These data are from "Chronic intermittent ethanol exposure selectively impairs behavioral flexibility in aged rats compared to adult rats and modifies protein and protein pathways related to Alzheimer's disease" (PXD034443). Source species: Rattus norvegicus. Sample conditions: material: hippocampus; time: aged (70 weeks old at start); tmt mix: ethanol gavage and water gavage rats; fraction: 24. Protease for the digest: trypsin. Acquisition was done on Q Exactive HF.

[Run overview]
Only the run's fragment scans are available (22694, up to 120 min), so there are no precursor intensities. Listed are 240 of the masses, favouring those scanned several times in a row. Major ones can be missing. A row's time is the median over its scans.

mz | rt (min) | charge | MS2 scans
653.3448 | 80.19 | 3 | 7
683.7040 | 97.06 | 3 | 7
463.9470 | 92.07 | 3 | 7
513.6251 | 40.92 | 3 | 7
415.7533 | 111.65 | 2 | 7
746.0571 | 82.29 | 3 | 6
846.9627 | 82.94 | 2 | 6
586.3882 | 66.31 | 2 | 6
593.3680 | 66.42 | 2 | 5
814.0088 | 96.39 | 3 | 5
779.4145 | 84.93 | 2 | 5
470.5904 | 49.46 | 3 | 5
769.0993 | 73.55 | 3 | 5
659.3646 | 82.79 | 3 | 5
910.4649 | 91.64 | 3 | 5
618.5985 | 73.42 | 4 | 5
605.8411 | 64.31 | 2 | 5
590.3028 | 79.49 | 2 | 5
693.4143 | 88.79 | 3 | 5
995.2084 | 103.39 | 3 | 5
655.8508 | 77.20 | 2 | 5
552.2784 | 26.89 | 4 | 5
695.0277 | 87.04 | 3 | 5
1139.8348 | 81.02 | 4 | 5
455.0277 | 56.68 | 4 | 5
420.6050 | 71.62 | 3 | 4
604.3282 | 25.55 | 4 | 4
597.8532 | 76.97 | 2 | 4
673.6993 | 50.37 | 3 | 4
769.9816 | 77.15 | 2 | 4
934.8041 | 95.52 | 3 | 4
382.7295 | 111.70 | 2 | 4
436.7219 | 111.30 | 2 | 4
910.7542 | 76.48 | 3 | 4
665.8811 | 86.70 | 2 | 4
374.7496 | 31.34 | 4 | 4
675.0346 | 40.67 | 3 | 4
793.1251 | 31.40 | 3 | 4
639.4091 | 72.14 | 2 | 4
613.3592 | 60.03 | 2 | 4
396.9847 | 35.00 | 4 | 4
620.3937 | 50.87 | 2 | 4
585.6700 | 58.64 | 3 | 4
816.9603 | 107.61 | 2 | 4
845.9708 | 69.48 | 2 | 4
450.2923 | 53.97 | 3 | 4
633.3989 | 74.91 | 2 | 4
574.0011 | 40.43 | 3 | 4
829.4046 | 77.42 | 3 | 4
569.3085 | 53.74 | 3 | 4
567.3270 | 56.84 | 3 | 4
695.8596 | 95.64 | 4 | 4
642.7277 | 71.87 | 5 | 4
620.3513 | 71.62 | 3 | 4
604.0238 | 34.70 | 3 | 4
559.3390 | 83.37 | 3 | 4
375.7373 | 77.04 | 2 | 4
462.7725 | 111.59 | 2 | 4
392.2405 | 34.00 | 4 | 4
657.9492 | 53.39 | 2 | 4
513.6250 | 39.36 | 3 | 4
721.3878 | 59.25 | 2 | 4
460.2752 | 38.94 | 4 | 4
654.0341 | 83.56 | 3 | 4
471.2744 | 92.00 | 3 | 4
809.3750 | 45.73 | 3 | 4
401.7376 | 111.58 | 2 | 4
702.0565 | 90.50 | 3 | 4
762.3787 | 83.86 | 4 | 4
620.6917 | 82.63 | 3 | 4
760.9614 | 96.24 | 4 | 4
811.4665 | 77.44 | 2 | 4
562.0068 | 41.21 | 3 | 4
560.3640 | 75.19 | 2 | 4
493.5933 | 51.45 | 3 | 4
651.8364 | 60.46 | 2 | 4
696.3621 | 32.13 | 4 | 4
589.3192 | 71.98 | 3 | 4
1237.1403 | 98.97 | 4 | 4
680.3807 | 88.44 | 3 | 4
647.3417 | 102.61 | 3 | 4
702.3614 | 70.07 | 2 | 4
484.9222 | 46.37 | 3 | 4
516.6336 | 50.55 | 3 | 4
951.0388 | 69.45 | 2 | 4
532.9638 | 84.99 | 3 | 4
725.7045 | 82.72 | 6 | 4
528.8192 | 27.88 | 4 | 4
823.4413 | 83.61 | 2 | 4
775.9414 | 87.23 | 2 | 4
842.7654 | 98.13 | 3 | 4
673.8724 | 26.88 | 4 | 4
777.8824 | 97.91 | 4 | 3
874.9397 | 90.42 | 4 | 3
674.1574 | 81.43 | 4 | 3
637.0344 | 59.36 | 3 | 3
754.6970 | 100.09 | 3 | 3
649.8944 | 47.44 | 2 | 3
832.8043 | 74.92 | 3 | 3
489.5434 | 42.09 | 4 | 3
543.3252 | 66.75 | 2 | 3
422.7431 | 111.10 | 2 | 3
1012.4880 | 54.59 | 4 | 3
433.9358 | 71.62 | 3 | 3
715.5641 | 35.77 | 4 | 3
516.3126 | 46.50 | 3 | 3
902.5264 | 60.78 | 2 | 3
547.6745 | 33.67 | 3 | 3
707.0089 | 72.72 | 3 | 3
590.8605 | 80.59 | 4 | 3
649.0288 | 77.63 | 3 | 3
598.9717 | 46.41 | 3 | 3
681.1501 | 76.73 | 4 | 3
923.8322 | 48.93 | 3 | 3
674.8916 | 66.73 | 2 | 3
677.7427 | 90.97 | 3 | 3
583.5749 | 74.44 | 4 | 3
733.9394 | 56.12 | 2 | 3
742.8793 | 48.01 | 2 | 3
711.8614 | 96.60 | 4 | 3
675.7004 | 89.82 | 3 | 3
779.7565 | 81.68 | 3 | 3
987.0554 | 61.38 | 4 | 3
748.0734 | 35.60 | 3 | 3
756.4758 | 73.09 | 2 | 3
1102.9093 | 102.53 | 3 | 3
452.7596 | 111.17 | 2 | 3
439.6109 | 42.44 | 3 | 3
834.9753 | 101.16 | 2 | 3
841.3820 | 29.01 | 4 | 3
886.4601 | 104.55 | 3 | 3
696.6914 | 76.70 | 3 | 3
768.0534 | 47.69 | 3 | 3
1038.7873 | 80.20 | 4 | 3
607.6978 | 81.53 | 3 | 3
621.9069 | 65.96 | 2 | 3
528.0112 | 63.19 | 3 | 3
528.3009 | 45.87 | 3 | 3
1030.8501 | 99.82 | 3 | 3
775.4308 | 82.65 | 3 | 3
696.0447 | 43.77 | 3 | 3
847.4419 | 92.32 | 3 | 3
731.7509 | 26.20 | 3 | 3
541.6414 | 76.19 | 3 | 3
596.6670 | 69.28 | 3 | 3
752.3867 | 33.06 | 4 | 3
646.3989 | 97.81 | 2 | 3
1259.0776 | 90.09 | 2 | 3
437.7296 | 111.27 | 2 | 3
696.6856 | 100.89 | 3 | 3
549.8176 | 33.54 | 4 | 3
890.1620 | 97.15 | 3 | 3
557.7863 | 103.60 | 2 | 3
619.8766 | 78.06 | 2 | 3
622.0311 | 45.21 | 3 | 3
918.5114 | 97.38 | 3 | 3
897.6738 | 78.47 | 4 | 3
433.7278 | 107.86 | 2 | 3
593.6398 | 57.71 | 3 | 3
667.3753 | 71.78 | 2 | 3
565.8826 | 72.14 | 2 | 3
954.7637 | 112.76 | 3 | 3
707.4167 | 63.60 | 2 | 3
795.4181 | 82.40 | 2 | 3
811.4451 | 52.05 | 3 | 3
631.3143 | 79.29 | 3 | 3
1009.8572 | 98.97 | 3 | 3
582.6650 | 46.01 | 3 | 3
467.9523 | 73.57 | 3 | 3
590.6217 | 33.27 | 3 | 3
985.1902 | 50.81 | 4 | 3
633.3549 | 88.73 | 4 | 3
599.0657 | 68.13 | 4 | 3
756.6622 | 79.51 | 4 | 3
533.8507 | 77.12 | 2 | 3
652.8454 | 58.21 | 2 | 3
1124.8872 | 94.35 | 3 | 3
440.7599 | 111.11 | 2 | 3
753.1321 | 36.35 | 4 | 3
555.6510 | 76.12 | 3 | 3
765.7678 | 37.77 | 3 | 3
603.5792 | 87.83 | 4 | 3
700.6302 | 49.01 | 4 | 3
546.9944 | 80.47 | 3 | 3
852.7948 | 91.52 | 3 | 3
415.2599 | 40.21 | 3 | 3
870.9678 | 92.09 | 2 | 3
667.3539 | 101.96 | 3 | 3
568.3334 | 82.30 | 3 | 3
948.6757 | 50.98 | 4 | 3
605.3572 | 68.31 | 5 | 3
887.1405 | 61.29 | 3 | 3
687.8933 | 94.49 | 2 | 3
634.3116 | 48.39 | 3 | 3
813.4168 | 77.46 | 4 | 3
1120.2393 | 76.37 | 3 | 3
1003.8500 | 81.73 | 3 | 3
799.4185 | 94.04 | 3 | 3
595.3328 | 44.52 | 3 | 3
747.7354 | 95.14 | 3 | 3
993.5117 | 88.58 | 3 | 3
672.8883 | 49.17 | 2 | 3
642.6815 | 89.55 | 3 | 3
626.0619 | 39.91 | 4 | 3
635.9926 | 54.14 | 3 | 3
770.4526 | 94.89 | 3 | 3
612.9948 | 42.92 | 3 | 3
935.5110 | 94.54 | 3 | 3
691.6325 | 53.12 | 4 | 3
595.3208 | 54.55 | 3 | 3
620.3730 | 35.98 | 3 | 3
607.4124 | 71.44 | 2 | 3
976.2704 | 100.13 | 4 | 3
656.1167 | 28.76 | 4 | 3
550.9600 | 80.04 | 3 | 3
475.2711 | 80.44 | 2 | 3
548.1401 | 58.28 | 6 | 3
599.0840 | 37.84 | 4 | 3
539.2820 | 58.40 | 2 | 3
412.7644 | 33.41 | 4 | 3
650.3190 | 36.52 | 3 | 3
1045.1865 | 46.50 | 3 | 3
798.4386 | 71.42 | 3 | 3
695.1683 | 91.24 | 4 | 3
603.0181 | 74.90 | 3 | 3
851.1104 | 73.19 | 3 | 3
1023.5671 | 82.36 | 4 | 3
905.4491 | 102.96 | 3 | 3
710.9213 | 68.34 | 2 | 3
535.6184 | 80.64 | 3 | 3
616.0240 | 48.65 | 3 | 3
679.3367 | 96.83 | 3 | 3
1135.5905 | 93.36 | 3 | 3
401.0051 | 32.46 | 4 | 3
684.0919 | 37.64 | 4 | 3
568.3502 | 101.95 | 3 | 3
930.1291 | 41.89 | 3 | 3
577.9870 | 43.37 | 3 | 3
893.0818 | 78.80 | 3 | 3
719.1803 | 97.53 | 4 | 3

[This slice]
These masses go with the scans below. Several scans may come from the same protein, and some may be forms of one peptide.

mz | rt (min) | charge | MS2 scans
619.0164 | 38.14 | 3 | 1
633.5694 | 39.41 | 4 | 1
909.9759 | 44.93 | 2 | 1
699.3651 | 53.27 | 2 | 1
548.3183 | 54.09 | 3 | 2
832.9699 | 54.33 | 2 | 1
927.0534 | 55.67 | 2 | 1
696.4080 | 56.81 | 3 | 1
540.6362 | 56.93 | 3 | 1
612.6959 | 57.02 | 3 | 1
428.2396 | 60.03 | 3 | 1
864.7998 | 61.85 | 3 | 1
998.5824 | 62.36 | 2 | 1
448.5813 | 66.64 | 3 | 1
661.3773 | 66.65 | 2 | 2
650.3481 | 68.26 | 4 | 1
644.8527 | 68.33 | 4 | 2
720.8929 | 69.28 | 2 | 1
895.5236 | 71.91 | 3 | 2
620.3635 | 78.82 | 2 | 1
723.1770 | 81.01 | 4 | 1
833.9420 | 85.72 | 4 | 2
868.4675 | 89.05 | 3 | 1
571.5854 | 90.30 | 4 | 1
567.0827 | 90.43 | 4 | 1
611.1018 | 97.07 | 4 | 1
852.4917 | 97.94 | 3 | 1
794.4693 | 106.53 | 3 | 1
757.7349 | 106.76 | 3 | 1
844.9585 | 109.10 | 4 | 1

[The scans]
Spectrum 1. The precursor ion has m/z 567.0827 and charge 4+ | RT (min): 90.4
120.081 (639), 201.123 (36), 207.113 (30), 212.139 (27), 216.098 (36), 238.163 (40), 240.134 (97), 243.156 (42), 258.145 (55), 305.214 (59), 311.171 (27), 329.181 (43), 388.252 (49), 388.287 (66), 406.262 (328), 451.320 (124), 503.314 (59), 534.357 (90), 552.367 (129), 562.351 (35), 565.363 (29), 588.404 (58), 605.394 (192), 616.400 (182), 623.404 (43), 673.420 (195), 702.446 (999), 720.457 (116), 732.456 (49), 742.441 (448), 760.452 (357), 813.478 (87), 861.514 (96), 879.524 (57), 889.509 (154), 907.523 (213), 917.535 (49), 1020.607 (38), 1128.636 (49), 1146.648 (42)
Proposed peptide: unassigned

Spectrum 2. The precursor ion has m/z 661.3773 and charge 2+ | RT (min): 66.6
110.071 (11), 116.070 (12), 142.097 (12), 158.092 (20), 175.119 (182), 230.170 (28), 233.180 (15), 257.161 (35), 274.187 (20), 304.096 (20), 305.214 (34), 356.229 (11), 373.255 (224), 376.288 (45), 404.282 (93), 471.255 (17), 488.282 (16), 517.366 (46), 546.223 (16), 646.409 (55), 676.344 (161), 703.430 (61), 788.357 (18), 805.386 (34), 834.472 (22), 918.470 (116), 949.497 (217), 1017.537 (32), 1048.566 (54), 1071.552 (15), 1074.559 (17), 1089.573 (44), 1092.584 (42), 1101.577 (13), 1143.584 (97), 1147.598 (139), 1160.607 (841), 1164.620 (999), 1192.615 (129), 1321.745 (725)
Proposed peptide: (tmtpro)-VLEGMDVVR [0.99]
From: Peptidyl-prolyl cis-trans isomerase B (Ppib, P24368)
Fragment assignments: 158.092 [y(1)-NH3+] | 175.119 [y(1)+] | 257.161 [y(2)-NH3+] | 274.187 [y(2)+] | 304.096 [internal GMD] | 305.214 [cleaved tag] | 356.229 [y(3)-NH3+] | 373.255 [y(3)+] | 376.288 [a(1)+] | 404.282 [b(1)+] | 471.255 [y(4)-NH3+] | 488.282 [y(4)+] | 517.366 [b(2)+] | 646.409 [b(3)+] | 676.344 [y(6)+] | 703.430 [b(4)+] | 788.357 [y(7)-NH3+] | 805.386 [y(7)+] | 834.472 [b(5)+] | 918.470 [y(8)+] | 949.497 [b(6)+] | 1048.566 [b(7)+] | 1321.745 [precursor+]

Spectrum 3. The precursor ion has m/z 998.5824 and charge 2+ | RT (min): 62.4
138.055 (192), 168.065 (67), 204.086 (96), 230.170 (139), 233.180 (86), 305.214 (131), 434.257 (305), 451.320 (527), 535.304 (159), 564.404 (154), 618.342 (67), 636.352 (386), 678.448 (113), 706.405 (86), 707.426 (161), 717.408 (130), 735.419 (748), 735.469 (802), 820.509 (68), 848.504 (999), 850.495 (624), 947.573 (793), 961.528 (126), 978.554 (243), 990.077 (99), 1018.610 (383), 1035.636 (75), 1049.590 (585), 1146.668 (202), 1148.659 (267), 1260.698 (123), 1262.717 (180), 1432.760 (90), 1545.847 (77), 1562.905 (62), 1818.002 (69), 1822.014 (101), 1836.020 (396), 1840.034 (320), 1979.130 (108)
Proposed peptide: (tmtpro)-ETTVLVAQDGNIK(tmtpro) [0.99]
From: Versican core protein (Fragments) (Vcan, Q9ERB4)
Fragment assignments: 305.214 [cleaved tag] | 434.257 [b(1)+] | 451.320 [y(1)+] | 535.304 [b(2)+] | 564.404 [y(2)+] | 618.342 [b(3)-H2O+] | 636.352 [b(3)+] | 678.448 [y(3)+] | 707.426 [a(4)+] | 717.408 [b(4)-H2O+] | 735.419 [b(4)+] | 735.469 [y(4)+] | 820.509 [a(5)+] | 848.504 [b(5)+] | 850.495 [y(5)+] | 947.573 [b(6)+] | 961.528 [y(6)-NH3+] | 978.554 [y(6)+] | 990.077 [precursor-NH3++] | 1018.610 [b(7)+] | 1049.590 [y(7)+] | 1146.668 [b(8)+] | 1148.659 [y(8)+] | 1432.760 [b(11)+] | 1545.847 [b(12)+] | 1562.905 [y(12)+]

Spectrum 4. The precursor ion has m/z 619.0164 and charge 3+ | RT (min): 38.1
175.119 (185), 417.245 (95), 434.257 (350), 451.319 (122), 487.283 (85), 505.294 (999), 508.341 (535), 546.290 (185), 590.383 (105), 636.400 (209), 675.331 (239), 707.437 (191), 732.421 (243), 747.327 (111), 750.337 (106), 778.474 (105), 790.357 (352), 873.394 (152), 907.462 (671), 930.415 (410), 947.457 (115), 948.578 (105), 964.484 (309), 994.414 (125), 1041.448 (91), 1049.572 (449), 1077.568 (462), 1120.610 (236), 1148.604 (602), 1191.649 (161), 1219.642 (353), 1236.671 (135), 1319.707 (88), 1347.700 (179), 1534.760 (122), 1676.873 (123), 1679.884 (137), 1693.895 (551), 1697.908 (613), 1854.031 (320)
Proposed peptide: (tmtpro)-RAEMN(deam)GLAAQGK(tmtpro) [0.95]
From: Fructose-bisphosphate aldolase C (Aldoc, P09117)
Fragment assignments: 451.319 [y(1)+] | 508.341 [y(2)+] | 636.400 [y(3)+] | 707.437 [y(4)+] | 778.474 [y(5)+] | 907.462 [b(5)+] | 947.457 [b(6)-NH3+] | 948.578 [y(7)+] | 964.484 [b(6)+] | 1049.572 [a(7)+] | 1077.568 [b(7)+] | 1120.610 [a(8)+] | 1148.604 [b(8)+] | 1191.649 [a(9)+] | 1219.642 [b(9)+] | 1319.707 [a(10)+] | 1347.700 [b(10)+]

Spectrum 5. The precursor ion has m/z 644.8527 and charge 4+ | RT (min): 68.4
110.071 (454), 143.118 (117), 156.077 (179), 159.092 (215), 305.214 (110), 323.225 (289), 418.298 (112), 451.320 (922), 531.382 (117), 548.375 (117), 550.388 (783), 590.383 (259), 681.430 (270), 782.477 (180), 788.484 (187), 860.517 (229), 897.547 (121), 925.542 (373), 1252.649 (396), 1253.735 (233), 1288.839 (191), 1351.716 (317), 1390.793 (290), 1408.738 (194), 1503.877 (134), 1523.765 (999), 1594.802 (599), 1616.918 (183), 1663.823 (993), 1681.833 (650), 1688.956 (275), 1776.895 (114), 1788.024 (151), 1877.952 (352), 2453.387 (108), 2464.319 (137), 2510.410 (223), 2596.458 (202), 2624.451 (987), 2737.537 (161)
Proposed peptide: (tmtpro)-VSVPTHPDDVGDASLTMVK(tmtpro) [0.99]
From: Versican core protein (Fragments) (Vcan, Q9ERB4)
Fragment assignments: 110.071 [Imm-H] | 305.214 [cleaved tag] | 451.320 [y(1)+] | 550.388 [y(2)+] | 590.383 [b(3)+] | 681.430 [y(3)+] | 782.477 [y(4)+] | 788.484 [b(5)+] | 897.547 [a(6)+] | 925.542 [b(6)+] | 1252.649 [b(9)+] | 1351.716 [b(10)+] | 1408.738 [b(11)+] | 1523.765 [b(12)+] | 1594.802 [b(13)+] | 1663.823 [b(14)-H2O+] | 1681.833 [b(14)+] | 1776.895 [b(15)-H2O+] | 1877.952 [b(16)-H2O+]

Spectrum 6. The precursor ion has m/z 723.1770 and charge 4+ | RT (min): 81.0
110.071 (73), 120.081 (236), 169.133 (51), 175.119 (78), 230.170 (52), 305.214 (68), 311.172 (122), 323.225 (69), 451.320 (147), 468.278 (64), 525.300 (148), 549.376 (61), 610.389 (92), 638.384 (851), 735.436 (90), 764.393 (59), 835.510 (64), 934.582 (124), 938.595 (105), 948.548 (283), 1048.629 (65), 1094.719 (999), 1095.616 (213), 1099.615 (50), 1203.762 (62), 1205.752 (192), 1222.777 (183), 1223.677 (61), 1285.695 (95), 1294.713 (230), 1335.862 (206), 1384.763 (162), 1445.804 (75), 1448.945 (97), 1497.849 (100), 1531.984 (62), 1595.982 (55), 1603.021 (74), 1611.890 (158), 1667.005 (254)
Proposed peptide: (tmtpro)-YGLPVNFQAM(ox)LLQPNK(tmtpro)K(tmtpro) [0.99]
From: V-type proton ATPase subunit C 1 (Atp6v1c1, Q5FVI6)
Fragment assignments: 120.081 [Imm-F] | 305.214 [cleaved tag] | 311.172 [internal PVN] | 451.320 [y(1)+] | 468.278 [b(1)+] | 525.300 [b(2)+] | 610.389 [a(3)+] | 638.384 [b(3)+] | 735.436 [b(4)+] | 948.548 [b(6)+] | 1094.719 [y(4)+] | 1095.616 [b(7)+] | 1205.752 [y(5)-NH3+] | 1222.777 [y(5)+] | 1223.677 [b(8)+] | 1294.713 [b(9)+] | 1335.862 [y(6)+] | 1448.945 [y(7)+] | 1531.984 [y(8)-CH4SO+] | 1595.982 [y(8)+] | 1603.021 [y(9)-CH4SO+] | 1667.005 [y(9)+]

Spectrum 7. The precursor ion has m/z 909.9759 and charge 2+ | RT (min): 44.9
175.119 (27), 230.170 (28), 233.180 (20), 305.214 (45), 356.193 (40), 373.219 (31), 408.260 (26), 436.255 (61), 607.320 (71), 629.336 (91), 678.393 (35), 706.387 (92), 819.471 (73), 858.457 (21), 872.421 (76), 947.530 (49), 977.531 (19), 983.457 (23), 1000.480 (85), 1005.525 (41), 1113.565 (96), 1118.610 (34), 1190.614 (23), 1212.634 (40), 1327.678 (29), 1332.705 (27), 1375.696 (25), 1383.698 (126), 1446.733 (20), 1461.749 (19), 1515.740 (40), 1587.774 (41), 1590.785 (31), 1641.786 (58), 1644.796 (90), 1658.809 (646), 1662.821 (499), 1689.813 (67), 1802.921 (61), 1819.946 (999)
Proposed peptide: (tmtpro)-MGNVIQGGEGQAPTR [0.99]
From: Acetyl-CoA acetyltransferase, mitochondrial (Acat1, P17764)
Fragment assignments: 175.119 [y(1)+] | 305.214 [cleaved tag] | 356.193 [y(3)-NH3+] | 373.219 [y(3)+] | 408.260 [a(1)+] | 436.255 [b(1)+] | 607.320 [b(3)+] | 629.336 [y(6)+] | 678.393 [a(4)+] | 706.387 [b(4)+] | 819.471 [b(5)+] | 872.421 [y(9)+] | 947.530 [b(6)+] | 983.457 [y(10)-NH3+] | 1000.480 [y(10)+] | 1113.565 [y(11)+] | 1190.614 [b(9)+] | 1212.634 [y(12)+] | 1375.696 [b(11)+] | 1383.698 [y(14)+] | 1446.733 [b(12)+]

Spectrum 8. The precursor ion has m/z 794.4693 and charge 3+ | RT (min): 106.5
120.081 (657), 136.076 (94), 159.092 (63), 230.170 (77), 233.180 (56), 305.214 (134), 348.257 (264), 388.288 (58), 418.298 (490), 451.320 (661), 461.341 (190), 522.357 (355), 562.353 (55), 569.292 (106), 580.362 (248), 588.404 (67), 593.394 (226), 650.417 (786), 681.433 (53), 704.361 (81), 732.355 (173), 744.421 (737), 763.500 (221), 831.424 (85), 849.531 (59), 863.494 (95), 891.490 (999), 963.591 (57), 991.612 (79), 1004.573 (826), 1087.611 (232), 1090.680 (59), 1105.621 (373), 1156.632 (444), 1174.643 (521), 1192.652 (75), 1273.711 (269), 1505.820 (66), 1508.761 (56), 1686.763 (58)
Proposed peptide: (tmtpro)-LPNDFLTSVVDLIGAAK(tmtpro) [0.99]
From: Connector enhancer of kinase suppressor of ras 2 (Cnksr2, Q9Z1T4)
Fragment assignments: 120.081 [Imm-F] | 305.214 [cleaved tag] | 418.298 [b(1)+] | 451.320 [y(1)+] | 522.357 [y(2)+] | 593.394 [y(3)+] | 650.417 [y(4)+] | 744.421 [b(4)+] | 763.500 [y(5)+] | 863.494 [a(5)+] | 891.490 [b(5)+] | 991.612 [y(7)+] | 1004.573 [b(6)+] | 1087.611 [b(7)-H2O+] | 1090.680 [y(8)+] | 1105.621 [b(7)+] | 1174.643 [b(8)-H2O+] | 1192.652 [b(8)+] | 1273.711 [b(9)-H2O+] | 1505.820 [b(11)+]

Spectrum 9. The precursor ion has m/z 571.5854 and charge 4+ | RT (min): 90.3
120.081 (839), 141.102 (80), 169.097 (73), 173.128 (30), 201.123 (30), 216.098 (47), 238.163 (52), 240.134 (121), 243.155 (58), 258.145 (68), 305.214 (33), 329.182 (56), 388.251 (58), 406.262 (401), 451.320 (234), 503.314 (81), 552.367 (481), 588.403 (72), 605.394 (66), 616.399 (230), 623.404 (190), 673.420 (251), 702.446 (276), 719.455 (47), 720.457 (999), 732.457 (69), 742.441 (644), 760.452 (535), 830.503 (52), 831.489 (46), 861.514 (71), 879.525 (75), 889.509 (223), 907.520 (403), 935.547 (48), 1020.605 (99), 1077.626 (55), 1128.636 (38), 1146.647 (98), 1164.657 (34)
Proposed peptide: (tmtpro)-TPIGSFLGSLASQPATK(tmtpro) [0.99]
From: Acetyl-CoA acetyltransferase, mitochondrial (Acat1, P17764)
Fragment assignments: 120.081 [Imm-F] | 141.102 [internal PA-CO] | 169.097 [internal PA] | 173.128 [internal SL-CO] | 201.123 [internal SL] | 216.098 [internal SQ] | 240.134 [internal IGS-H2O] | 258.145 [internal IGS] | 305.214 [cleaved tag] | 329.182 [internal GSLA] | 406.262 [b(1)+] | 451.320 [y(1)+] | 503.314 [b(2)+] | 552.367 [y(2)+] | 588.403 [a(3)+] | 605.394 [y(3)-H2O+] | 616.399 [b(3)+] | 623.404 [y(3)+] | 673.420 [b(4)+] | 702.446 [y(4)-H2O+] | 720.457 [y(4)+] | 732.457 [a(5)+] | 742.441 [b(5)-H2O+] | 760.452 [b(5)+] | 830.503 [y(5)-H2O+] | 831.489 [y(5)-NH3+] | 879.525 [a(6)+] | 889.509 [b(6)-H2O+] | 907.520 [b(6)+] | 935.547 [y(6)+] | 1020.605 [b(7)+] | 1077.626 [b(8)+] | 1146.647 [b(9)-H2O+] | 1164.657 [b(9)+]

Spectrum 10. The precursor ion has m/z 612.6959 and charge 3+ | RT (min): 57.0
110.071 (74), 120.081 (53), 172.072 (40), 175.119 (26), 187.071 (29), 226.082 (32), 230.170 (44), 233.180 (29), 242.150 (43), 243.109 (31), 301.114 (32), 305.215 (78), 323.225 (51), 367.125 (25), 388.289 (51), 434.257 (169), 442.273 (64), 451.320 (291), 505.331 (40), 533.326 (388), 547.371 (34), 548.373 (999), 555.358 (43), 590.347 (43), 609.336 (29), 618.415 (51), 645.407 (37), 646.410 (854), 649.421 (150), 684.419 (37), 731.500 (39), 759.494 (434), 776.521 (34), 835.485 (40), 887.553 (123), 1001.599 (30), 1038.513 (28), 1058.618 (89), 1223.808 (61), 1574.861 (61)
Proposed peptide: (tmtpro)-EVLLQNGETPK(tmtpro) [0.99]
From: Chromodomain-helicase-DNA-binding protein 4 (Chd4, E9PU01)
Fragment assignments: 172.072 [internal NG] | 187.071 [internal GE] | 242.150 [internal LQ] | 243.109 [internal QN] | 301.114 [internal NGE] | 305.215 [cleaved tag] | 434.257 [b(1)+] | 451.320 [y(1)+] | 505.331 [a(2)+] | 533.326 [b(2)+] | 548.373 [y(2)+] | 618.415 [a(3)+] | 646.410 [b(3)+] | 649.421 [y(3)+] | 731.500 [a(4)+] | 759.494 [b(4)+] | 835.485 [y(5)+] | 887.553 [b(5)+] | 1001.599 [b(6)+] | 1058.618 [b(7)+]

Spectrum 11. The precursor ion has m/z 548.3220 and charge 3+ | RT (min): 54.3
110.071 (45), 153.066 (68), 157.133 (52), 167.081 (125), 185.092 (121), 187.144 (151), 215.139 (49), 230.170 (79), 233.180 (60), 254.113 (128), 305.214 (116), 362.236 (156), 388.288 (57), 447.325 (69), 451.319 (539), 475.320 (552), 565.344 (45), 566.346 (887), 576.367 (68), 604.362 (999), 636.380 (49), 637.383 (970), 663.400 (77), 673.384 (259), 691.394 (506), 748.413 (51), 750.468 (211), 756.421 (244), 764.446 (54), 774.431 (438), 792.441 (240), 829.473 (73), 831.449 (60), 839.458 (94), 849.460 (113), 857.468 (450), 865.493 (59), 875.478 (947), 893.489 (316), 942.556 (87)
Proposed peptide: (tmtpro)-GLESTTLADK(tmtpro) [0.99]
From: Cysteine and glycine-rich protein 1 (Csrp1, P47875)
Fragment assignments: 187.144 [internal TL-CO] | 215.139 [internal TL] | 305.214 [cleaved tag] | 362.236 [b(1)+] | 447.325 [a(2)+] | 451.319 [y(1)+] | 475.320 [b(2)+] | 566.346 [y(2)+] | 576.367 [a(3)+] | 604.362 [b(3)+] | 637.383 [y(3)+] | 663.400 [a(4)+] | 673.384 [b(4)-H2O+] | 691.394 [b(4)+] | 750.468 [y(4)+] | 764.446 [a(5)+] | 774.431 [b(5)-H2O+] | 792.441 [b(5)+] | 865.493 [a(6)+] | 875.478 [b(6)-H2O+] | 893.489 [b(6)+]

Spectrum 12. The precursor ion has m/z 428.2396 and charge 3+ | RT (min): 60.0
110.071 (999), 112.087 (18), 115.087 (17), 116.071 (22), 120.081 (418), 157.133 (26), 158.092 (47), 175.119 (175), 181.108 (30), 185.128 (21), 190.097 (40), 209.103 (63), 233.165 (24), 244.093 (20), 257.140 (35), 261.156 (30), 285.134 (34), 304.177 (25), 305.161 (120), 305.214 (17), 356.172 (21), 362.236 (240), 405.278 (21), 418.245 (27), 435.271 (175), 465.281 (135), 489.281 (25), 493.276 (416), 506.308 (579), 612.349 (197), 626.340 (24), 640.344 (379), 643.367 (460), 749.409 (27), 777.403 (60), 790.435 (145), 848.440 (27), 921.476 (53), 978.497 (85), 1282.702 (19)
Proposed peptide: (tmtpro)-GMFHALFR [0.99]
From: Solute carrier family 25 member 14 (Slc25a14, A0A8I6A296)
Fragment assignments: 110.071 [Imm-H] | 112.087 [Imm-R-NH3] | 120.081 [Imm-F] | 157.133 [internal AL-CO] | 158.092 [y(1)-NH3+] | 175.119 [y(1)+] | 181.108 [internal HA-CO] | 185.128 [internal AL] | 209.103 [internal HA] | 257.140 [internal FH-CO] | 285.134 [internal FH] | 304.177 [y(2)-H2O+] | 305.161 [y(2)-NH3+] | 305.214 [cleaved tag] | 356.172 [internal FHA] | 362.236 [b(1)+] | 418.245 [y(3)-NH3+] | 435.271 [y(3)+] | 465.281 [a(2)+] | 489.281 [y(4)-NH3+] | 493.276 [b(2)+] | 506.308 [y(4)+] | 612.349 [a(3)+] | 626.340 [y(5)-NH3+] | 640.344 [b(3)+] | 643.367 [y(5)+] | 749.409 [a(4)+] | 777.403 [b(4)+] | 790.435 [y(6)+] | 848.440 [b(5)+] | 921.476 [y(7)+] | 1282.702 [precursor+]

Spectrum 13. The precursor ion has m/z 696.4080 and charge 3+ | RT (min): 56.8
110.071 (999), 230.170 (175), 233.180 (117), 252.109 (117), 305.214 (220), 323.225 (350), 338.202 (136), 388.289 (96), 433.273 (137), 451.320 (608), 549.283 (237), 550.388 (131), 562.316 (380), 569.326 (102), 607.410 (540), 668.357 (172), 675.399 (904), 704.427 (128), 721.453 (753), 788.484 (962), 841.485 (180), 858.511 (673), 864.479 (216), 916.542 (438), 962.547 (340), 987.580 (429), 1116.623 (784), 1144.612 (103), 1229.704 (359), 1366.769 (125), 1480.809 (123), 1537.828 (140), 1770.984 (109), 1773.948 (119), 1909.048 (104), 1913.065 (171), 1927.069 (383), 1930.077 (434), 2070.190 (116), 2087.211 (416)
Proposed peptide: (tmtpro)-QELIQAEIHNGVK(tmtpro) [0.99]
From: Aminoacyl tRNA synthetase complex-interacting multifunctional protein 1 (Aimp1, Q4G079)
Fragment assignments: 110.071 [Imm-H] | 252.109 [internal HN] | 305.214 [cleaved tag] | 433.273 [b(1)+] | 451.320 [y(1)+] | 550.388 [y(2)+] | 562.316 [b(2)+] | 607.410 [y(3)+] | 675.399 [b(3)+] | 704.427 [y(4)-NH3+] | 721.453 [y(4)+] | 788.484 [b(4)+] | 841.485 [y(5)-NH3+] | 858.511 [y(5)+] | 916.542 [b(5)+] | 987.580 [b(6)+] | 1116.623 [b(7)+] | 1229.704 [b(8)+] | 1366.769 [b(9)+] | 1480.809 [b(10)+] | 1537.828 [b(11)+] | 2087.211 [precursor+]

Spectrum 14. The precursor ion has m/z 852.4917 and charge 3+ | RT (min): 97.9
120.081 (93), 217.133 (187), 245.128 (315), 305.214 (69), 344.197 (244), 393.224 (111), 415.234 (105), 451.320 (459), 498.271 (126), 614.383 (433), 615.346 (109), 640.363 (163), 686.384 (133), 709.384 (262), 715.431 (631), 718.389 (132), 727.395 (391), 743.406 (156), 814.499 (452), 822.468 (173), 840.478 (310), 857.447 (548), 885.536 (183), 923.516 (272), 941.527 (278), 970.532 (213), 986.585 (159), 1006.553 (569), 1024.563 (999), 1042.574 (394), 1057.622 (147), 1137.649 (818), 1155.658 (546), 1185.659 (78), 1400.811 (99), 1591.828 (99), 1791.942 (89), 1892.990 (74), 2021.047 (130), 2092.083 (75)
Proposed peptide: (tmtpro)-TYASLTTLPFVATAVTYK(tmtpro) [0.99]
From: Complex I assembly factor TMEM126B, mitochondrial (Tmem126b, B2RZD2)
Fragment assignments: 120.081 [Imm-F] | 217.133 [internal PF-CO] | 245.128 [internal PF] | 305.214 [cleaved tag] | 344.197 [internal PFV] | 415.234 [internal PFVA] | 451.320 [y(1)+] | 614.383 [y(2)+] | 640.363 [b(3)+] | 709.384 [b(4)-H2O+] | 715.431 [y(3)+] | 727.395 [b(4)+] | 814.499 [y(4)+] | 822.468 [b(5)-H2O+] | 840.478 [b(5)+] | 885.536 [y(5)+] | 923.516 [b(6)-H2O+] | 941.527 [b(6)+] | 986.585 [y(6)+] | 1024.563 [b(7)-H2O+] | 1042.574 [b(7)+] | 1057.622 [y(7)+] | 1137.649 [b(8)-H2O+] | 1155.658 [b(8)+] | 1400.811 [y(10)+]

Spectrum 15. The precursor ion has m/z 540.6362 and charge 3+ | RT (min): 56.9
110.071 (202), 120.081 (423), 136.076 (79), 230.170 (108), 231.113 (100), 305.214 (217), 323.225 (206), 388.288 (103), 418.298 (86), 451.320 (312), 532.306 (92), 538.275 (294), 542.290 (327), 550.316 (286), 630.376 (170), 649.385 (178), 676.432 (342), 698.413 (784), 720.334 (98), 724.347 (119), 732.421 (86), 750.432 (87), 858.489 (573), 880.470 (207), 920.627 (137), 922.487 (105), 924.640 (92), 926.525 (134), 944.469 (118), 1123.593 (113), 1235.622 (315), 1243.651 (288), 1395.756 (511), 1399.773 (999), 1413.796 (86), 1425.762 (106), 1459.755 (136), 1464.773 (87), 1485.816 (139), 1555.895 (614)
Proposed peptide: none found

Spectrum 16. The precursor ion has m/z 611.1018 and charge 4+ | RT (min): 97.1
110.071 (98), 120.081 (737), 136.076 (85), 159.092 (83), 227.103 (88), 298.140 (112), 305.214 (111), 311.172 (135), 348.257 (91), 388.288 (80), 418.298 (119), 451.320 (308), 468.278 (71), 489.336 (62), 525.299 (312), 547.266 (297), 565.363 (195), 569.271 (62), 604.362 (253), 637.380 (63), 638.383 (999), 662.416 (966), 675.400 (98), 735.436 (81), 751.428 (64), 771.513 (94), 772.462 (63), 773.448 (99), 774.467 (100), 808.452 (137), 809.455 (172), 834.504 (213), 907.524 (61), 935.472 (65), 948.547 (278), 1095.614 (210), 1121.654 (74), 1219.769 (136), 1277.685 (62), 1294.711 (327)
Relative to scan 6, this peptide measures about 448.30 Da lighter. Recurring here: that scan's b(1)+, b(2)+, b(3)+, b(4)+, b(6)+, b(7)+, b(9)+ and y(1)+.
Proposed peptide: (tmtpro)-YGLPVNFQAMLLQPNK(tmtpro) [0.99]
From: V-type proton ATPase subunit C 1 (Atp6v1c1, Q5FVI6)
Fragment assignments: 120.081 [Imm-F] | 136.076 [Imm-Y] | 305.214 [cleaved tag] | 311.172 [internal PVN] | 451.320 [y(1)+] | 468.278 [b(1)+] | 525.299 [b(2)+] | 565.363 [y(2)+] | 638.383 [b(3)+] | 662.416 [y(3)+] | 735.436 [b(4)+] | 772.462 [y(4)-H2O+] | 773.448 [y(4)-NH3+] | 834.504 [b(5)+] | 948.547 [b(6)+] | 1095.614 [b(7)+] | 1277.685 [b(9)-NH3+] | 1294.711 [b(9)+]

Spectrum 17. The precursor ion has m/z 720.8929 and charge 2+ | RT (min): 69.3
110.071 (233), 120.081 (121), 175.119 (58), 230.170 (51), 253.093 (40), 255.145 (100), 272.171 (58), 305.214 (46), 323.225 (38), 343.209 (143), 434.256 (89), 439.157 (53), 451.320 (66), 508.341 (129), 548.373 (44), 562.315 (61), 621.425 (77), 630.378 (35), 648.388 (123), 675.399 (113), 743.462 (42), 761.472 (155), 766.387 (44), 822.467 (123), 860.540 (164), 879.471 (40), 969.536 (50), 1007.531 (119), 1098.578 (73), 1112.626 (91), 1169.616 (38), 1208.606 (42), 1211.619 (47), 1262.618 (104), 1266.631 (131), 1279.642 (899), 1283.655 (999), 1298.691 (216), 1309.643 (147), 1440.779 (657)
Proposed peptide: (tmtpro)-EQLFFEAPR [0.99]
From: EMAP like 6 (Eml6, A0ABK0LRF1)
Fragment assignments: 120.081 [Imm-F] | 175.119 [y(1)+] | 255.145 [y(2)-NH3+] | 272.171 [y(2)+] | 305.214 [cleaved tag] | 343.209 [y(3)+] | 434.256 [b(1)+] | 562.315 [b(2)+] | 675.399 [b(3)+] | 766.387 [y(6)+] | 822.467 [b(4)+] | 879.471 [y(7)+] | 969.536 [b(5)+] | 1007.531 [y(8)+] | 1098.578 [b(6)+] | 1169.616 [b(7)+] | 1440.779 [precursor+]

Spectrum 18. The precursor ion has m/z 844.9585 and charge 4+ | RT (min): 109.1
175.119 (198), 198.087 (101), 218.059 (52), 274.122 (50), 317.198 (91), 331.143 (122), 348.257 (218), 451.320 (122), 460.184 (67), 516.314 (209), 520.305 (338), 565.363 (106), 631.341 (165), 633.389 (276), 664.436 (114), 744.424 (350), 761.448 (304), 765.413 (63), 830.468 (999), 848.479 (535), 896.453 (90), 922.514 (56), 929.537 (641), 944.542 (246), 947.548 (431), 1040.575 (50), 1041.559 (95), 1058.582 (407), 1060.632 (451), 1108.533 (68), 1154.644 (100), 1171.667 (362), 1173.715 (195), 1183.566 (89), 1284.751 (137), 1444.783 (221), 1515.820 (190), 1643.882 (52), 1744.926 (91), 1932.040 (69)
Proposed peptide: (tmtpro)-SQLQSVLLC(cam)GIETQAC(cam)ILNTVLDLLDR [0.99]
From: Isochorismatase domain containing 2A (Isoc2a, A0A8I6GL72)
Fragment assignments: 175.119 [y(1)+] | 218.059 [internal C(cam)G] | 274.122 [internal LC(cam)] | 331.143 [internal LC(cam)G] | 460.184 [internal C(cam)GIE] | 516.314 [y(4)+] | 520.305 [b(2)+] | 631.341 [y(5)+] | 633.389 [b(3)+] | 744.424 [y(6)+] | 761.448 [b(4)+] | 830.468 [b(5)-H2O+] | 848.479 [b(5)+] | 929.537 [b(6)-H2O+] | 944.542 [y(8)+] | 947.548 [b(6)+] | 1040.575 [y(9)-H2O+] | 1041.559 [y(9)-NH3+] | 1058.582 [y(9)+] | 1060.632 [b(7)+] | 1154.644 [y(10)-NH3+] | 1171.667 [y(10)+] | 1173.715 [b(8)+] | 1284.751 [y(11)+] | 1444.783 [y(12)+] | 1515.820 [y(13)+] | 1643.882 [y(14)+] | 1744.926 [y(15)+]

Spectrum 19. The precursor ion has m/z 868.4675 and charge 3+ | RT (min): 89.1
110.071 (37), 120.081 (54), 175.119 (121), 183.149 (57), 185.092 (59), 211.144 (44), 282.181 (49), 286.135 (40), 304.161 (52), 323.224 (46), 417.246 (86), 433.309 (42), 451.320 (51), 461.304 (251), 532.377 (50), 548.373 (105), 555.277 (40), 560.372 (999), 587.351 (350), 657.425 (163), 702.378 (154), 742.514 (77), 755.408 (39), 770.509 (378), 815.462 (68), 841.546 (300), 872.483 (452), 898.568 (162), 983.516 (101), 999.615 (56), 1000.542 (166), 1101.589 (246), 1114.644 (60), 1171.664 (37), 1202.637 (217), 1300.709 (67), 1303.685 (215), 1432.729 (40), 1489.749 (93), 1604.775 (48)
Proposed peptide: (tmtpro)-GVVPLAGTDGETTTQGLDGLLER [0.99]
From: Fructose-bisphosphate aldolase C (Aldoc, P09117)
Fragment assignments: 175.119 [y(1)+] | 183.149 [internal PL-CO] | 211.144 [internal PL] | 282.181 [internal PLA] | 304.161 [y(2)+] | 417.246 [y(3)+] | 433.309 [a(2)+] | 461.304 [b(2)+] | 532.377 [a(3)+] | 555.277 [internal PLAGTD] | 560.372 [b(3)+] | 587.351 [y(5)+] | 657.425 [b(4)+] | 702.378 [y(6)+] | 742.514 [a(5)+] | 770.509 [b(5)+] | 815.462 [y(7)+] | 841.546 [b(6)+] | 872.483 [y(8)+] | 898.568 [b(7)+] | 983.516 [y(9)-NH3+] | 999.615 [b(8)+] | 1000.542 [y(9)+] | 1101.589 [y(10)+] | 1114.644 [b(9)+] | 1171.664 [b(10)+] | 1202.637 [y(11)+] | 1300.709 [b(11)+] | 1303.685 [y(12)+] | 1432.729 [y(13)+] | 1489.749 [y(14)+] | 1604.775 [y(15)+]

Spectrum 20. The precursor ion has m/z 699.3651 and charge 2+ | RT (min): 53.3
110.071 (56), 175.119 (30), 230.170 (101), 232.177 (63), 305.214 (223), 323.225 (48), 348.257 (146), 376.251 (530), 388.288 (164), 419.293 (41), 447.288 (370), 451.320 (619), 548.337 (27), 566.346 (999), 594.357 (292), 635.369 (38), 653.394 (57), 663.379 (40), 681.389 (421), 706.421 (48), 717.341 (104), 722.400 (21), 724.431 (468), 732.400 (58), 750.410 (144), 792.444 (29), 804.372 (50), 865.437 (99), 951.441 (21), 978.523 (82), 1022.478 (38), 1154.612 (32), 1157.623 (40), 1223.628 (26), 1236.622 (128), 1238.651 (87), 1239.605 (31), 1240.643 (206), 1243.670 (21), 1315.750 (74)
Proposed peptide: (tmtpro)-AAFSC(triox)DK(tmtpro) [0.90]
From: Glyceraldehyde-3-phosphate dehydrogenase (Gapdh, P04797)
Fragment assignments: 305.214 [cleaved tag] | 348.257 [a(1)+] | 376.251 [b(1)+] | 419.293 [a(2)+] | 447.288 [b(2)+] | 451.320 [y(1)+] | 548.337 [y(2)-H2O+] | 566.346 [y(2)+] | 594.357 [b(3)+] | 653.394 [a(4)+] | 663.379 [b(4)-H2O+] | 681.389 [b(4)+] | 717.341 [y(3)+] | 804.372 [y(4)+] | 951.441 [y(5)+] | 1022.478 [y(6)+]

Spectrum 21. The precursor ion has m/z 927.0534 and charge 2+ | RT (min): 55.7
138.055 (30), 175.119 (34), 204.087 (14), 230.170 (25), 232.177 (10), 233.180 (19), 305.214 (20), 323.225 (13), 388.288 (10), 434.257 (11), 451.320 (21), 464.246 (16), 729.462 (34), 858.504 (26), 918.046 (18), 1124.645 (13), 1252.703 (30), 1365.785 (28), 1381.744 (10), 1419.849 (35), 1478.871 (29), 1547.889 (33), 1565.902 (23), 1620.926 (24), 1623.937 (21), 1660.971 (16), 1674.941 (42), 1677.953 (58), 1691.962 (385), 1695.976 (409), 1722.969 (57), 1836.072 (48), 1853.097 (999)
Proposed peptide: (tmtpro)-EK(tmtpro)EEQLLSLR [0.90]
From: Leucine zipper putative tumor suppressor 3 (Lzts3, Q8K1Q4)
Fragment assignments: 175.119 [y(1)+] | 305.214 [cleaved tag] | 434.257 [b(1)+] | 729.462 [y(6)+] | 858.504 [y(7)+] | 918.046 [precursor-H2O++] | 1124.645 [b(4)+] | 1252.703 [b(5)+] | 1365.785 [b(6)+] | 1419.849 [y(9)+] | 1478.871 [b(7)+] | 1547.889 [b(8)-H2O+] | 1565.902 [b(8)+] | 1660.971 [b(9)-H2O+] | 1853.097 [precursor+]

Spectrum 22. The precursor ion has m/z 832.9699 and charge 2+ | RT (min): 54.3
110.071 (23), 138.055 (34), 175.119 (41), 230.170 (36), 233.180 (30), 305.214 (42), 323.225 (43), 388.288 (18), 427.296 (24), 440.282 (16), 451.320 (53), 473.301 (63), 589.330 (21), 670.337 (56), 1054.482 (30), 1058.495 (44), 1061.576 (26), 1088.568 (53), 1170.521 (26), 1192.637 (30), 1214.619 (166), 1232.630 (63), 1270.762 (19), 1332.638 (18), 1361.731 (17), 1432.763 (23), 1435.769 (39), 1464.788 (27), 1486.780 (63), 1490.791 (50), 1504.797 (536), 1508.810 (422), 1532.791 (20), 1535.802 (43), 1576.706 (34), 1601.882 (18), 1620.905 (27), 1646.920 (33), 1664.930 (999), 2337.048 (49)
Proposed peptide: unknown

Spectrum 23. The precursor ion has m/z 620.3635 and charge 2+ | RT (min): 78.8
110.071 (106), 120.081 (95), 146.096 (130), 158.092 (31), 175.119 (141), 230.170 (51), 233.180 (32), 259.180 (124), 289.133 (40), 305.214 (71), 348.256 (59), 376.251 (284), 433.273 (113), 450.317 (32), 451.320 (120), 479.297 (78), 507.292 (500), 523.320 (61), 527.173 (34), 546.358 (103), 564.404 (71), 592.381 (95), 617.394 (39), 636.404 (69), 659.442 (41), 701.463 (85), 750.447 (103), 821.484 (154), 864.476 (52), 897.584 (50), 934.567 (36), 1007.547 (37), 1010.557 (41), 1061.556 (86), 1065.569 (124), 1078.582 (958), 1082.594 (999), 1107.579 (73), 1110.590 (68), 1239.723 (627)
Proposed peptide: (tmtpro)-AFLNAIMR [0.99]
From: Chromodomain-helicase-DNA-binding protein 4 (Chd4, E9PU01)
Fragment assignments: 120.081 [Imm-F] | 158.092 [y(1)-NH3+] | 175.119 [y(1)+] | 289.133 [y(2)-NH3+] | 305.214 [cleaved tag] | 348.256 [a(1)+] | 376.251 [b(1)+] | 523.320 [b(2)+] | 636.404 [b(3)+] | 750.447 [b(4)+] | 821.484 [b(5)+] | 864.476 [y(7)+] | 934.567 [b(6)+] | 1239.723 [precursor+]

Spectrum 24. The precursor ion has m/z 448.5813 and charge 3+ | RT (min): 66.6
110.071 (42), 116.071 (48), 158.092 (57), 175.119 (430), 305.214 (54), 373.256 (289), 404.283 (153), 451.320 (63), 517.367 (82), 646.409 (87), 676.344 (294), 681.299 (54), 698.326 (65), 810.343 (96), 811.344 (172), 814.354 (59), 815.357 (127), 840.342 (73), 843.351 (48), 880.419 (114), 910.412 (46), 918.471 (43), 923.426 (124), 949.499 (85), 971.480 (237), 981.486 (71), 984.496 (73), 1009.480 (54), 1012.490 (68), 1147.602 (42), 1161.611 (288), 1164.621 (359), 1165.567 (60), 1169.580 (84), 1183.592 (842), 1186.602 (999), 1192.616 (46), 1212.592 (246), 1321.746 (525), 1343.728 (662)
Against scan 2, the neutral mass is about 21.98 Da heavier. The peaks in common include that scan's b(1)+, b(2)+, b(3)+, y(1)+ and y(3)+. Shifted by that mass: that scan's b(6)+ to 971.480, y(6)+ to 698.326.
Proposed peptide: (tmtpro)-VLEGMDVVR, carrying a sodium ion in place of a proton (+21.982 Da) at an undetermined site [0.90]
From: Peptidyl-prolyl cis-trans isomerase B (Ppib, P24368)
Fragment assignments: 158.092 [y(1)-NH3+] | 175.119 [y(1)+] | 305.214 [cleaved tag] | 373.256 [y(3)+] | 404.283 [b(1)+] | 517.367 [b(2)+] | 646.409 [b(3)+] | 681.299 [y(6)-NH3+] | 698.326 [y(6)+] | 810.343 [y(7)-NH3+] | 923.426 [y(8)-NH3+] | 971.480 [b(6)+] | 1343.728 [precursor+]

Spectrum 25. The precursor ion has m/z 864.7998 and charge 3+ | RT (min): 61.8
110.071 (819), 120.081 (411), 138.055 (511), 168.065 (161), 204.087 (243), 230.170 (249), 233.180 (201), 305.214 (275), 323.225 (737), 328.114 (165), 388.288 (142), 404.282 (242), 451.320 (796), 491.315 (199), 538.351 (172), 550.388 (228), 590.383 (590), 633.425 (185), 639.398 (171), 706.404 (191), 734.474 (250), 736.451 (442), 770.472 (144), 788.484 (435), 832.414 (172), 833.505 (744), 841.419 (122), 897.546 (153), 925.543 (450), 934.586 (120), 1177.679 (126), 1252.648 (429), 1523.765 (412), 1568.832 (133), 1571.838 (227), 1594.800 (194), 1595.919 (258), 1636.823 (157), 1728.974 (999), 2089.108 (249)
Relative to scan 5, this peptide measures about 16.00 Da heavier. Shared peaks include scan 5's b(3)+, b(5)+, b(6)+, b(9)+, b(12)+, b(13)+, y(1)+ and y(2)+.
Proposed peptide: (tmtpro)-VSVPTHPDDVGDASLTM(ox)VK(tmtpro) [0.99]
From: Versican core protein (Fragments) (Vcan, Q9ERB4)
Fragment assignments: 110.071 [Imm-H] | 305.214 [cleaved tag] | 328.114 [internal PDD] | 404.282 [b(1)+] | 451.320 [y(1)+] | 491.315 [b(2)+] | 550.388 [y(2)+] | 590.383 [b(3)+] | 633.425 [y(3)-CH4SO+] | 734.474 [y(4)-CH4SO+] | 770.472 [b(5)-H2O+] | 788.484 [b(5)+] | 832.414 [b(14)-H2O++] | 841.419 [b(14)++] | 897.546 [a(6)+] | 925.543 [b(6)+] | 934.586 [y(6)-CH4SO+] | 1177.679 [y(9)-CH4SO+] | 1252.648 [b(9)+] | 1523.765 [b(12)+] | 1594.800 [b(13)+]

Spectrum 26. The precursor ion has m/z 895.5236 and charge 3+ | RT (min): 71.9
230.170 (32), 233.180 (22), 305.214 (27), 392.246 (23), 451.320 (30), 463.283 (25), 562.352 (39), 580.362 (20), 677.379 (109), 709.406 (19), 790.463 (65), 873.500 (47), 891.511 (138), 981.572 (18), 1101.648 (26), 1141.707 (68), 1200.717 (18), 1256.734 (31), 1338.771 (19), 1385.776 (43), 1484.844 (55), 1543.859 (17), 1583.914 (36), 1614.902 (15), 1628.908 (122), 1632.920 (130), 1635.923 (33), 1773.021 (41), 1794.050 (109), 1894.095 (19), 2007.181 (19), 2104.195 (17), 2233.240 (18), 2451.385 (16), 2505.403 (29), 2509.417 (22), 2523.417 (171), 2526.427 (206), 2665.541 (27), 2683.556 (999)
Proposed peptide: (tmtpro)-SAVDLTPIVVEDK(tmtpro)EEK(tmtpro) [0.99]
From: Chromodomain-helicase-DNA-binding protein 4 (Chd4, E9PU01)
Fragment assignments: 305.214 [cleaved tag] | 392.246 [b(1)+] | 451.320 [y(1)+] | 463.283 [b(2)+] | 562.352 [b(3)+] | 580.362 [y(2)+] | 677.379 [b(4)+] | 709.406 [y(3)+] | 790.463 [b(5)+] | 873.500 [b(6)-H2O+] | 891.511 [b(6)+] | 1101.648 [b(8)+] | 1141.707 [y(4)+] | 1200.717 [b(9)+] | 1256.734 [y(5)+] | 1385.776 [y(6)+] | 1484.844 [y(7)+] | 1543.859 [b(12)+] | 1583.914 [y(8)+] | 1794.050 [y(10)+]

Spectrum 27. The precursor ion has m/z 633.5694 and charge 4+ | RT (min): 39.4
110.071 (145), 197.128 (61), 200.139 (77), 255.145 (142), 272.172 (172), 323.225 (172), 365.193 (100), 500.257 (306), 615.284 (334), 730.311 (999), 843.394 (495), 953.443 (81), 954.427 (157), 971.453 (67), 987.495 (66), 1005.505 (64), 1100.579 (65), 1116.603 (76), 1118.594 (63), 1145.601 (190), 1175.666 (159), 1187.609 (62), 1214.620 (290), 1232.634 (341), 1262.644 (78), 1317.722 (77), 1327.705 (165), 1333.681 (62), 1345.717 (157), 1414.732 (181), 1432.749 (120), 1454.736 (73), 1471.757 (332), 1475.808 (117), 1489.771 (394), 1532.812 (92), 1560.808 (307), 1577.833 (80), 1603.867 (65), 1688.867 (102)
Proposed peptide: (tmtpro)-NLHQSNFSLSGAQIDDNNPR [0.99]
From: Dihydropyrimidinase-related protein 1 (Crmp1, Q62950)
Fragment assignments: 110.071 [Imm-H] | 255.145 [y(2)-NH3+] | 272.172 [y(2)+] | 500.257 [y(4)+] | 615.284 [y(5)+] | 730.311 [y(6)+] | 843.394 [y(7)+] | 953.443 [y(8)-H2O+] | 954.427 [y(8)-NH3+] | 971.453 [y(8)+] | 1145.601 [b(7)+] | 1214.620 [b(8)-H2O+] | 1232.634 [b(8)+] | 1317.722 [a(9)+] | 1327.705 [b(9)-H2O+] | 1345.717 [b(9)+] | 1414.732 [b(10)-H2O+] | 1432.749 [b(10)+] | 1471.757 [b(11)-H2O+] | 1489.771 [b(11)+] | 1532.812 [a(12)+] | 1560.808 [b(12)+] | 1688.867 [b(13)+]

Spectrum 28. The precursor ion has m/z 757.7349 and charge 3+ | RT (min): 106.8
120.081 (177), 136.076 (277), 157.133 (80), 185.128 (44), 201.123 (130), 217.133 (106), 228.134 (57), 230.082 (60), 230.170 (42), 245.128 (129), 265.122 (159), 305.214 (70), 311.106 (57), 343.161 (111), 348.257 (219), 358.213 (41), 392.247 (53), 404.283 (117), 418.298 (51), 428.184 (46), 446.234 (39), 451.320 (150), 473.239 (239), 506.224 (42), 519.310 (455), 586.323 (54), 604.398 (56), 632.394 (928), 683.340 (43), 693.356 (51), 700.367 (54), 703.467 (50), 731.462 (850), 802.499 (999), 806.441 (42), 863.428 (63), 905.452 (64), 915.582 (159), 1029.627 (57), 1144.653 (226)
Proposed peptide: (tmtpro)-VDIVAINDPFIDLNYM(ox)V [0.99]
From: Glyceraldehyde-3-phosphate dehydrogenase (Gapdh, P04797)
Fragment assignments: 120.081 [Imm-F] | 136.076 [Imm-Y] | 157.133 [internal AI-CO] | 185.128 [internal AI] | 201.123 [y(2)-CH4SO+] | 217.133 [internal PF-CO] | 228.134 [internal IN] | 245.128 [internal PF] | 265.122 [y(2)+] | 305.214 [cleaved tag] | 311.106 [internal YM(ox)] | 343.161 [internal IND] | 358.213 [internal PFI] | 404.283 [b(1)+] | 428.184 [y(3)+] | 473.239 [internal DPFI] | 506.224 [internal DLNY] | 519.310 [b(2)+] | 586.323 [internal PFIDL] | 604.398 [a(3)+] | 632.394 [b(3)+] | 700.367 [internal PFIDLN] | 703.467 [a(4)+] | 731.462 [b(4)+] | 802.499 [b(5)+] | 915.582 [b(6)+] | 1029.627 [b(7)+] | 1144.653 [b(8)+]

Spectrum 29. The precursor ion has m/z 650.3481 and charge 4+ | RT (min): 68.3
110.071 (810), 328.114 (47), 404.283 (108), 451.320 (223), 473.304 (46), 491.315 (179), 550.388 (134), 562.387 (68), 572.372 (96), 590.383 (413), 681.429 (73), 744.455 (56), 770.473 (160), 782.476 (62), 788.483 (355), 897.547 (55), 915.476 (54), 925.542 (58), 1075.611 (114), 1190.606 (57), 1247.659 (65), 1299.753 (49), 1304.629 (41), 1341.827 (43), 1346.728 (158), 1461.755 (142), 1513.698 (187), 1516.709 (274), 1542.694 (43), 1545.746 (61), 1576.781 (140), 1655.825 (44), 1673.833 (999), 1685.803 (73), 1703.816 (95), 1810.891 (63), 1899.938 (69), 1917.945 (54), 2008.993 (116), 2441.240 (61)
Relative to scan 5, the neutral mass is about 21.98 Da heavier. Recurring here: that scan's b(3)+, b(5)+, b(6)+, y(1)+, y(2)+, y(3)+ and y(4)+. Moved by the same mass: that scan's b(12)+ to 1545.746, b(14)+ to 1703.816.
Proposed peptide: (tmtpro)-VSVPTHPDDVGDASLTMVK(tmtpro) plus a sodium ion in place of a proton (+21.982 Da), site not determined [0.90]
From: Versican core protein (Fragments) (Vcan, Q9ERB4)
Fragment assignments: 110.071 [Imm-H] | 328.114 [internal PDD] | 404.283 [b(1)+] | 451.320 [y(1)+] | 473.304 [b(2)-H2O+] | 491.315 [b(2)+] | 550.388 [y(2)+] | 562.387 [a(3)+] | 572.372 [b(3)-H2O+] | 590.383 [b(3)+] | 681.429 [y(3)+] | 770.473 [b(5)-H2O+] | 782.476 [y(4)+] | 788.483 [b(5)+] | 897.547 [a(6)+] | 925.542 [b(6)+] | 1247.659 [y(9)+] | 1346.728 [y(10)+] | 1461.755 [y(11)+] | 1545.746 [b(12)+] | 1576.781 [y(12)+] | 1655.825 [y(13)-H2O+] | 1673.833 [y(13)+] | 1685.803 [b(14)-H2O+] | 1703.816 [b(14)+] | 1810.891 [y(14)+] | 1899.938 [b(16)-H2O+] | 1917.945 [b(16)+] | 2008.993 [y(16)+]

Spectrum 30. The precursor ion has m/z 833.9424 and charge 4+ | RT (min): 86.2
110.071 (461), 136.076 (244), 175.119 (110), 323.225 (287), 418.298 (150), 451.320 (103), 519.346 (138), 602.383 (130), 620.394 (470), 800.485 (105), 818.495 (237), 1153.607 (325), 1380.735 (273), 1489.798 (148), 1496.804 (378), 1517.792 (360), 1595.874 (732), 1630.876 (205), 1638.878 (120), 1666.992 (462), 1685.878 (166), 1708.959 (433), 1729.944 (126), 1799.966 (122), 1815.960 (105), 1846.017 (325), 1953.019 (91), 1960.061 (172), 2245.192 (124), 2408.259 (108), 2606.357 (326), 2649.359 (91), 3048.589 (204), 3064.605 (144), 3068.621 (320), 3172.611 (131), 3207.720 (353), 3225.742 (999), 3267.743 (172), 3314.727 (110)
Proposed peptide: no peptide assigned

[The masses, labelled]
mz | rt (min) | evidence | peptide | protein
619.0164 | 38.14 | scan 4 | (tmtpro)-RAEMN(deam)GLAAQGK(tmtpro) | Aldoc
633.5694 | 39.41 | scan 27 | (tmtpro)-NLHQSNFSLSGAQIDDNNPR | Crmp1
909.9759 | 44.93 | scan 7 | (tmtpro)-MGNVIQGGEGQAPTR | Acat1
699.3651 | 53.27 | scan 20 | (tmtpro)-AAFSC(triox)DK(tmtpro) | Gapdh
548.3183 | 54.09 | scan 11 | (tmtpro)-GLESTTLADK(tmtpro) | Csrp1
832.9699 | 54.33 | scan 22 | no label | -
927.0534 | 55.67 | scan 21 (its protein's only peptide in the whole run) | (tmtpro)-EK(tmtpro)EEQLLSLR | Lzts3 (rests on one peptide)
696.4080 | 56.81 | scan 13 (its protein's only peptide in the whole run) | (tmtpro)-QELIQAEIHNGVK(tmtpro) | Aimp1 (rests on one peptide)
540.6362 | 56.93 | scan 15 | no label | -
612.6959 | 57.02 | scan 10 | (tmtpro)-EVLLQNGETPK(tmtpro) | Chd4
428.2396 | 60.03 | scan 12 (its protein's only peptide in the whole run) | (tmtpro)-GMFHALFR | Slc25a14 (rests on one peptide)
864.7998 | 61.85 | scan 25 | (tmtpro)-VSVPTHPDDVGDASLTM(ox)VK(tmtpro) | Vcan
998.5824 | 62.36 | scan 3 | (tmtpro)-ETTVLVAQDGNIK(tmtpro) | Vcan
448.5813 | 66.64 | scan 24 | (tmtpro)-VLEGMDVVR, carrying a sodium ion in place of a proton (+21.982 Da) at an undetermined site | Ppib
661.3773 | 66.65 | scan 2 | (tmtpro)-VLEGMDVVR | Ppib
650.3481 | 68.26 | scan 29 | (tmtpro)-VSVPTHPDDVGDASLTMVK(tmtpro) + a sodium ion in place of a proton (+21.982 Da) (site open) | Vcan
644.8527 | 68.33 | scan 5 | (tmtpro)-VSVPTHPDDVGDASLTMVK(tmtpro) | Vcan
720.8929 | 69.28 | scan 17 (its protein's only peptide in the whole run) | (tmtpro)-EQLFFEAPR | Eml6 (rests on one peptide)
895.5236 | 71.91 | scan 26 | (tmtpro)-SAVDLTPIVVEDK(tmtpro)EEK(tmtpro) | Chd4
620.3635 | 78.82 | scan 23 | (tmtpro)-AFLNAIMR | Chd4
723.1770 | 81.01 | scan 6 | (tmtpro)-YGLPVNFQAM(ox)LLQPNK(tmtpro)K(tmtpro) | Atp6v1c1
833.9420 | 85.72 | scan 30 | no label | -
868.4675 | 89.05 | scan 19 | (tmtpro)-GVVPLAGTDGETTTQGLDGLLER | Aldoc
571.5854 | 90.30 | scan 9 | (tmtpro)-TPIGSFLGSLASQPATK(tmtpro) | Acat1
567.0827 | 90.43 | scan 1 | no label | -
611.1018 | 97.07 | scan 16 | (tmtpro)-YGLPVNFQAMLLQPNK(tmtpro) | Atp6v1c1
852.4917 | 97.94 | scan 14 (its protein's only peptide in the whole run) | (tmtpro)-TYASLTTLPFVATAVTYK(tmtpro) | Tmem126b (rests on one peptide)
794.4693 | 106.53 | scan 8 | (tmtpro)-LPNDFLTSVVDLIGAAK(tmtpro) | Cnksr2
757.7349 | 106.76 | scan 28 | (tmtpro)-VDIVAINDPFIDLNYM(ox)V | Gapdh
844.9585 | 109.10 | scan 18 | (tmtpro)-SQLQSVLLC(cam)GIETQAC(cam)ILNTVLDLLDR | Isoc2a

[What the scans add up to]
- Scans 3, 5, 25 and 29: 2 peptides of Versican core protein (Fragments) (Vcan, Q9ERB4). These scans cover residues 80-92 and 101-119 of its 2738 residues.
- Scans 4 and 19: 2 peptides of Fructose-bisphosphate aldolase C (Aldoc, P09117). These scans cover residues 112-134 and 331-342 of its 363 residues.
- Scans 6 and 16: 2 peptides of V-type proton ATPase subunit C 1 (Atp6v1c1, Q5FVI6). These scans cover residues 310-326 of its 382 residues.
- Scans 7 and 9: 2 peptides of Acetyl-CoA acetyltransferase, mitochondrial (Acat1, P17764). These scans cover residues 47-63 and 88-102 of its 424 residues.
- Scans 10, 23 and 26: 3 peptides of Chromodomain-helicase-DNA-binding protein 4 (Chd4, E9PU01). These scans cover residues 1423-1430, 1664-1679 and 1687-1697 of its 1928 residues.
- Scans 20 and 28: 2 peptides of Glyceraldehyde-3-phosphate dehydrogenase (Gapdh, P04797). These scans cover residues 19-42 of its 333 residues.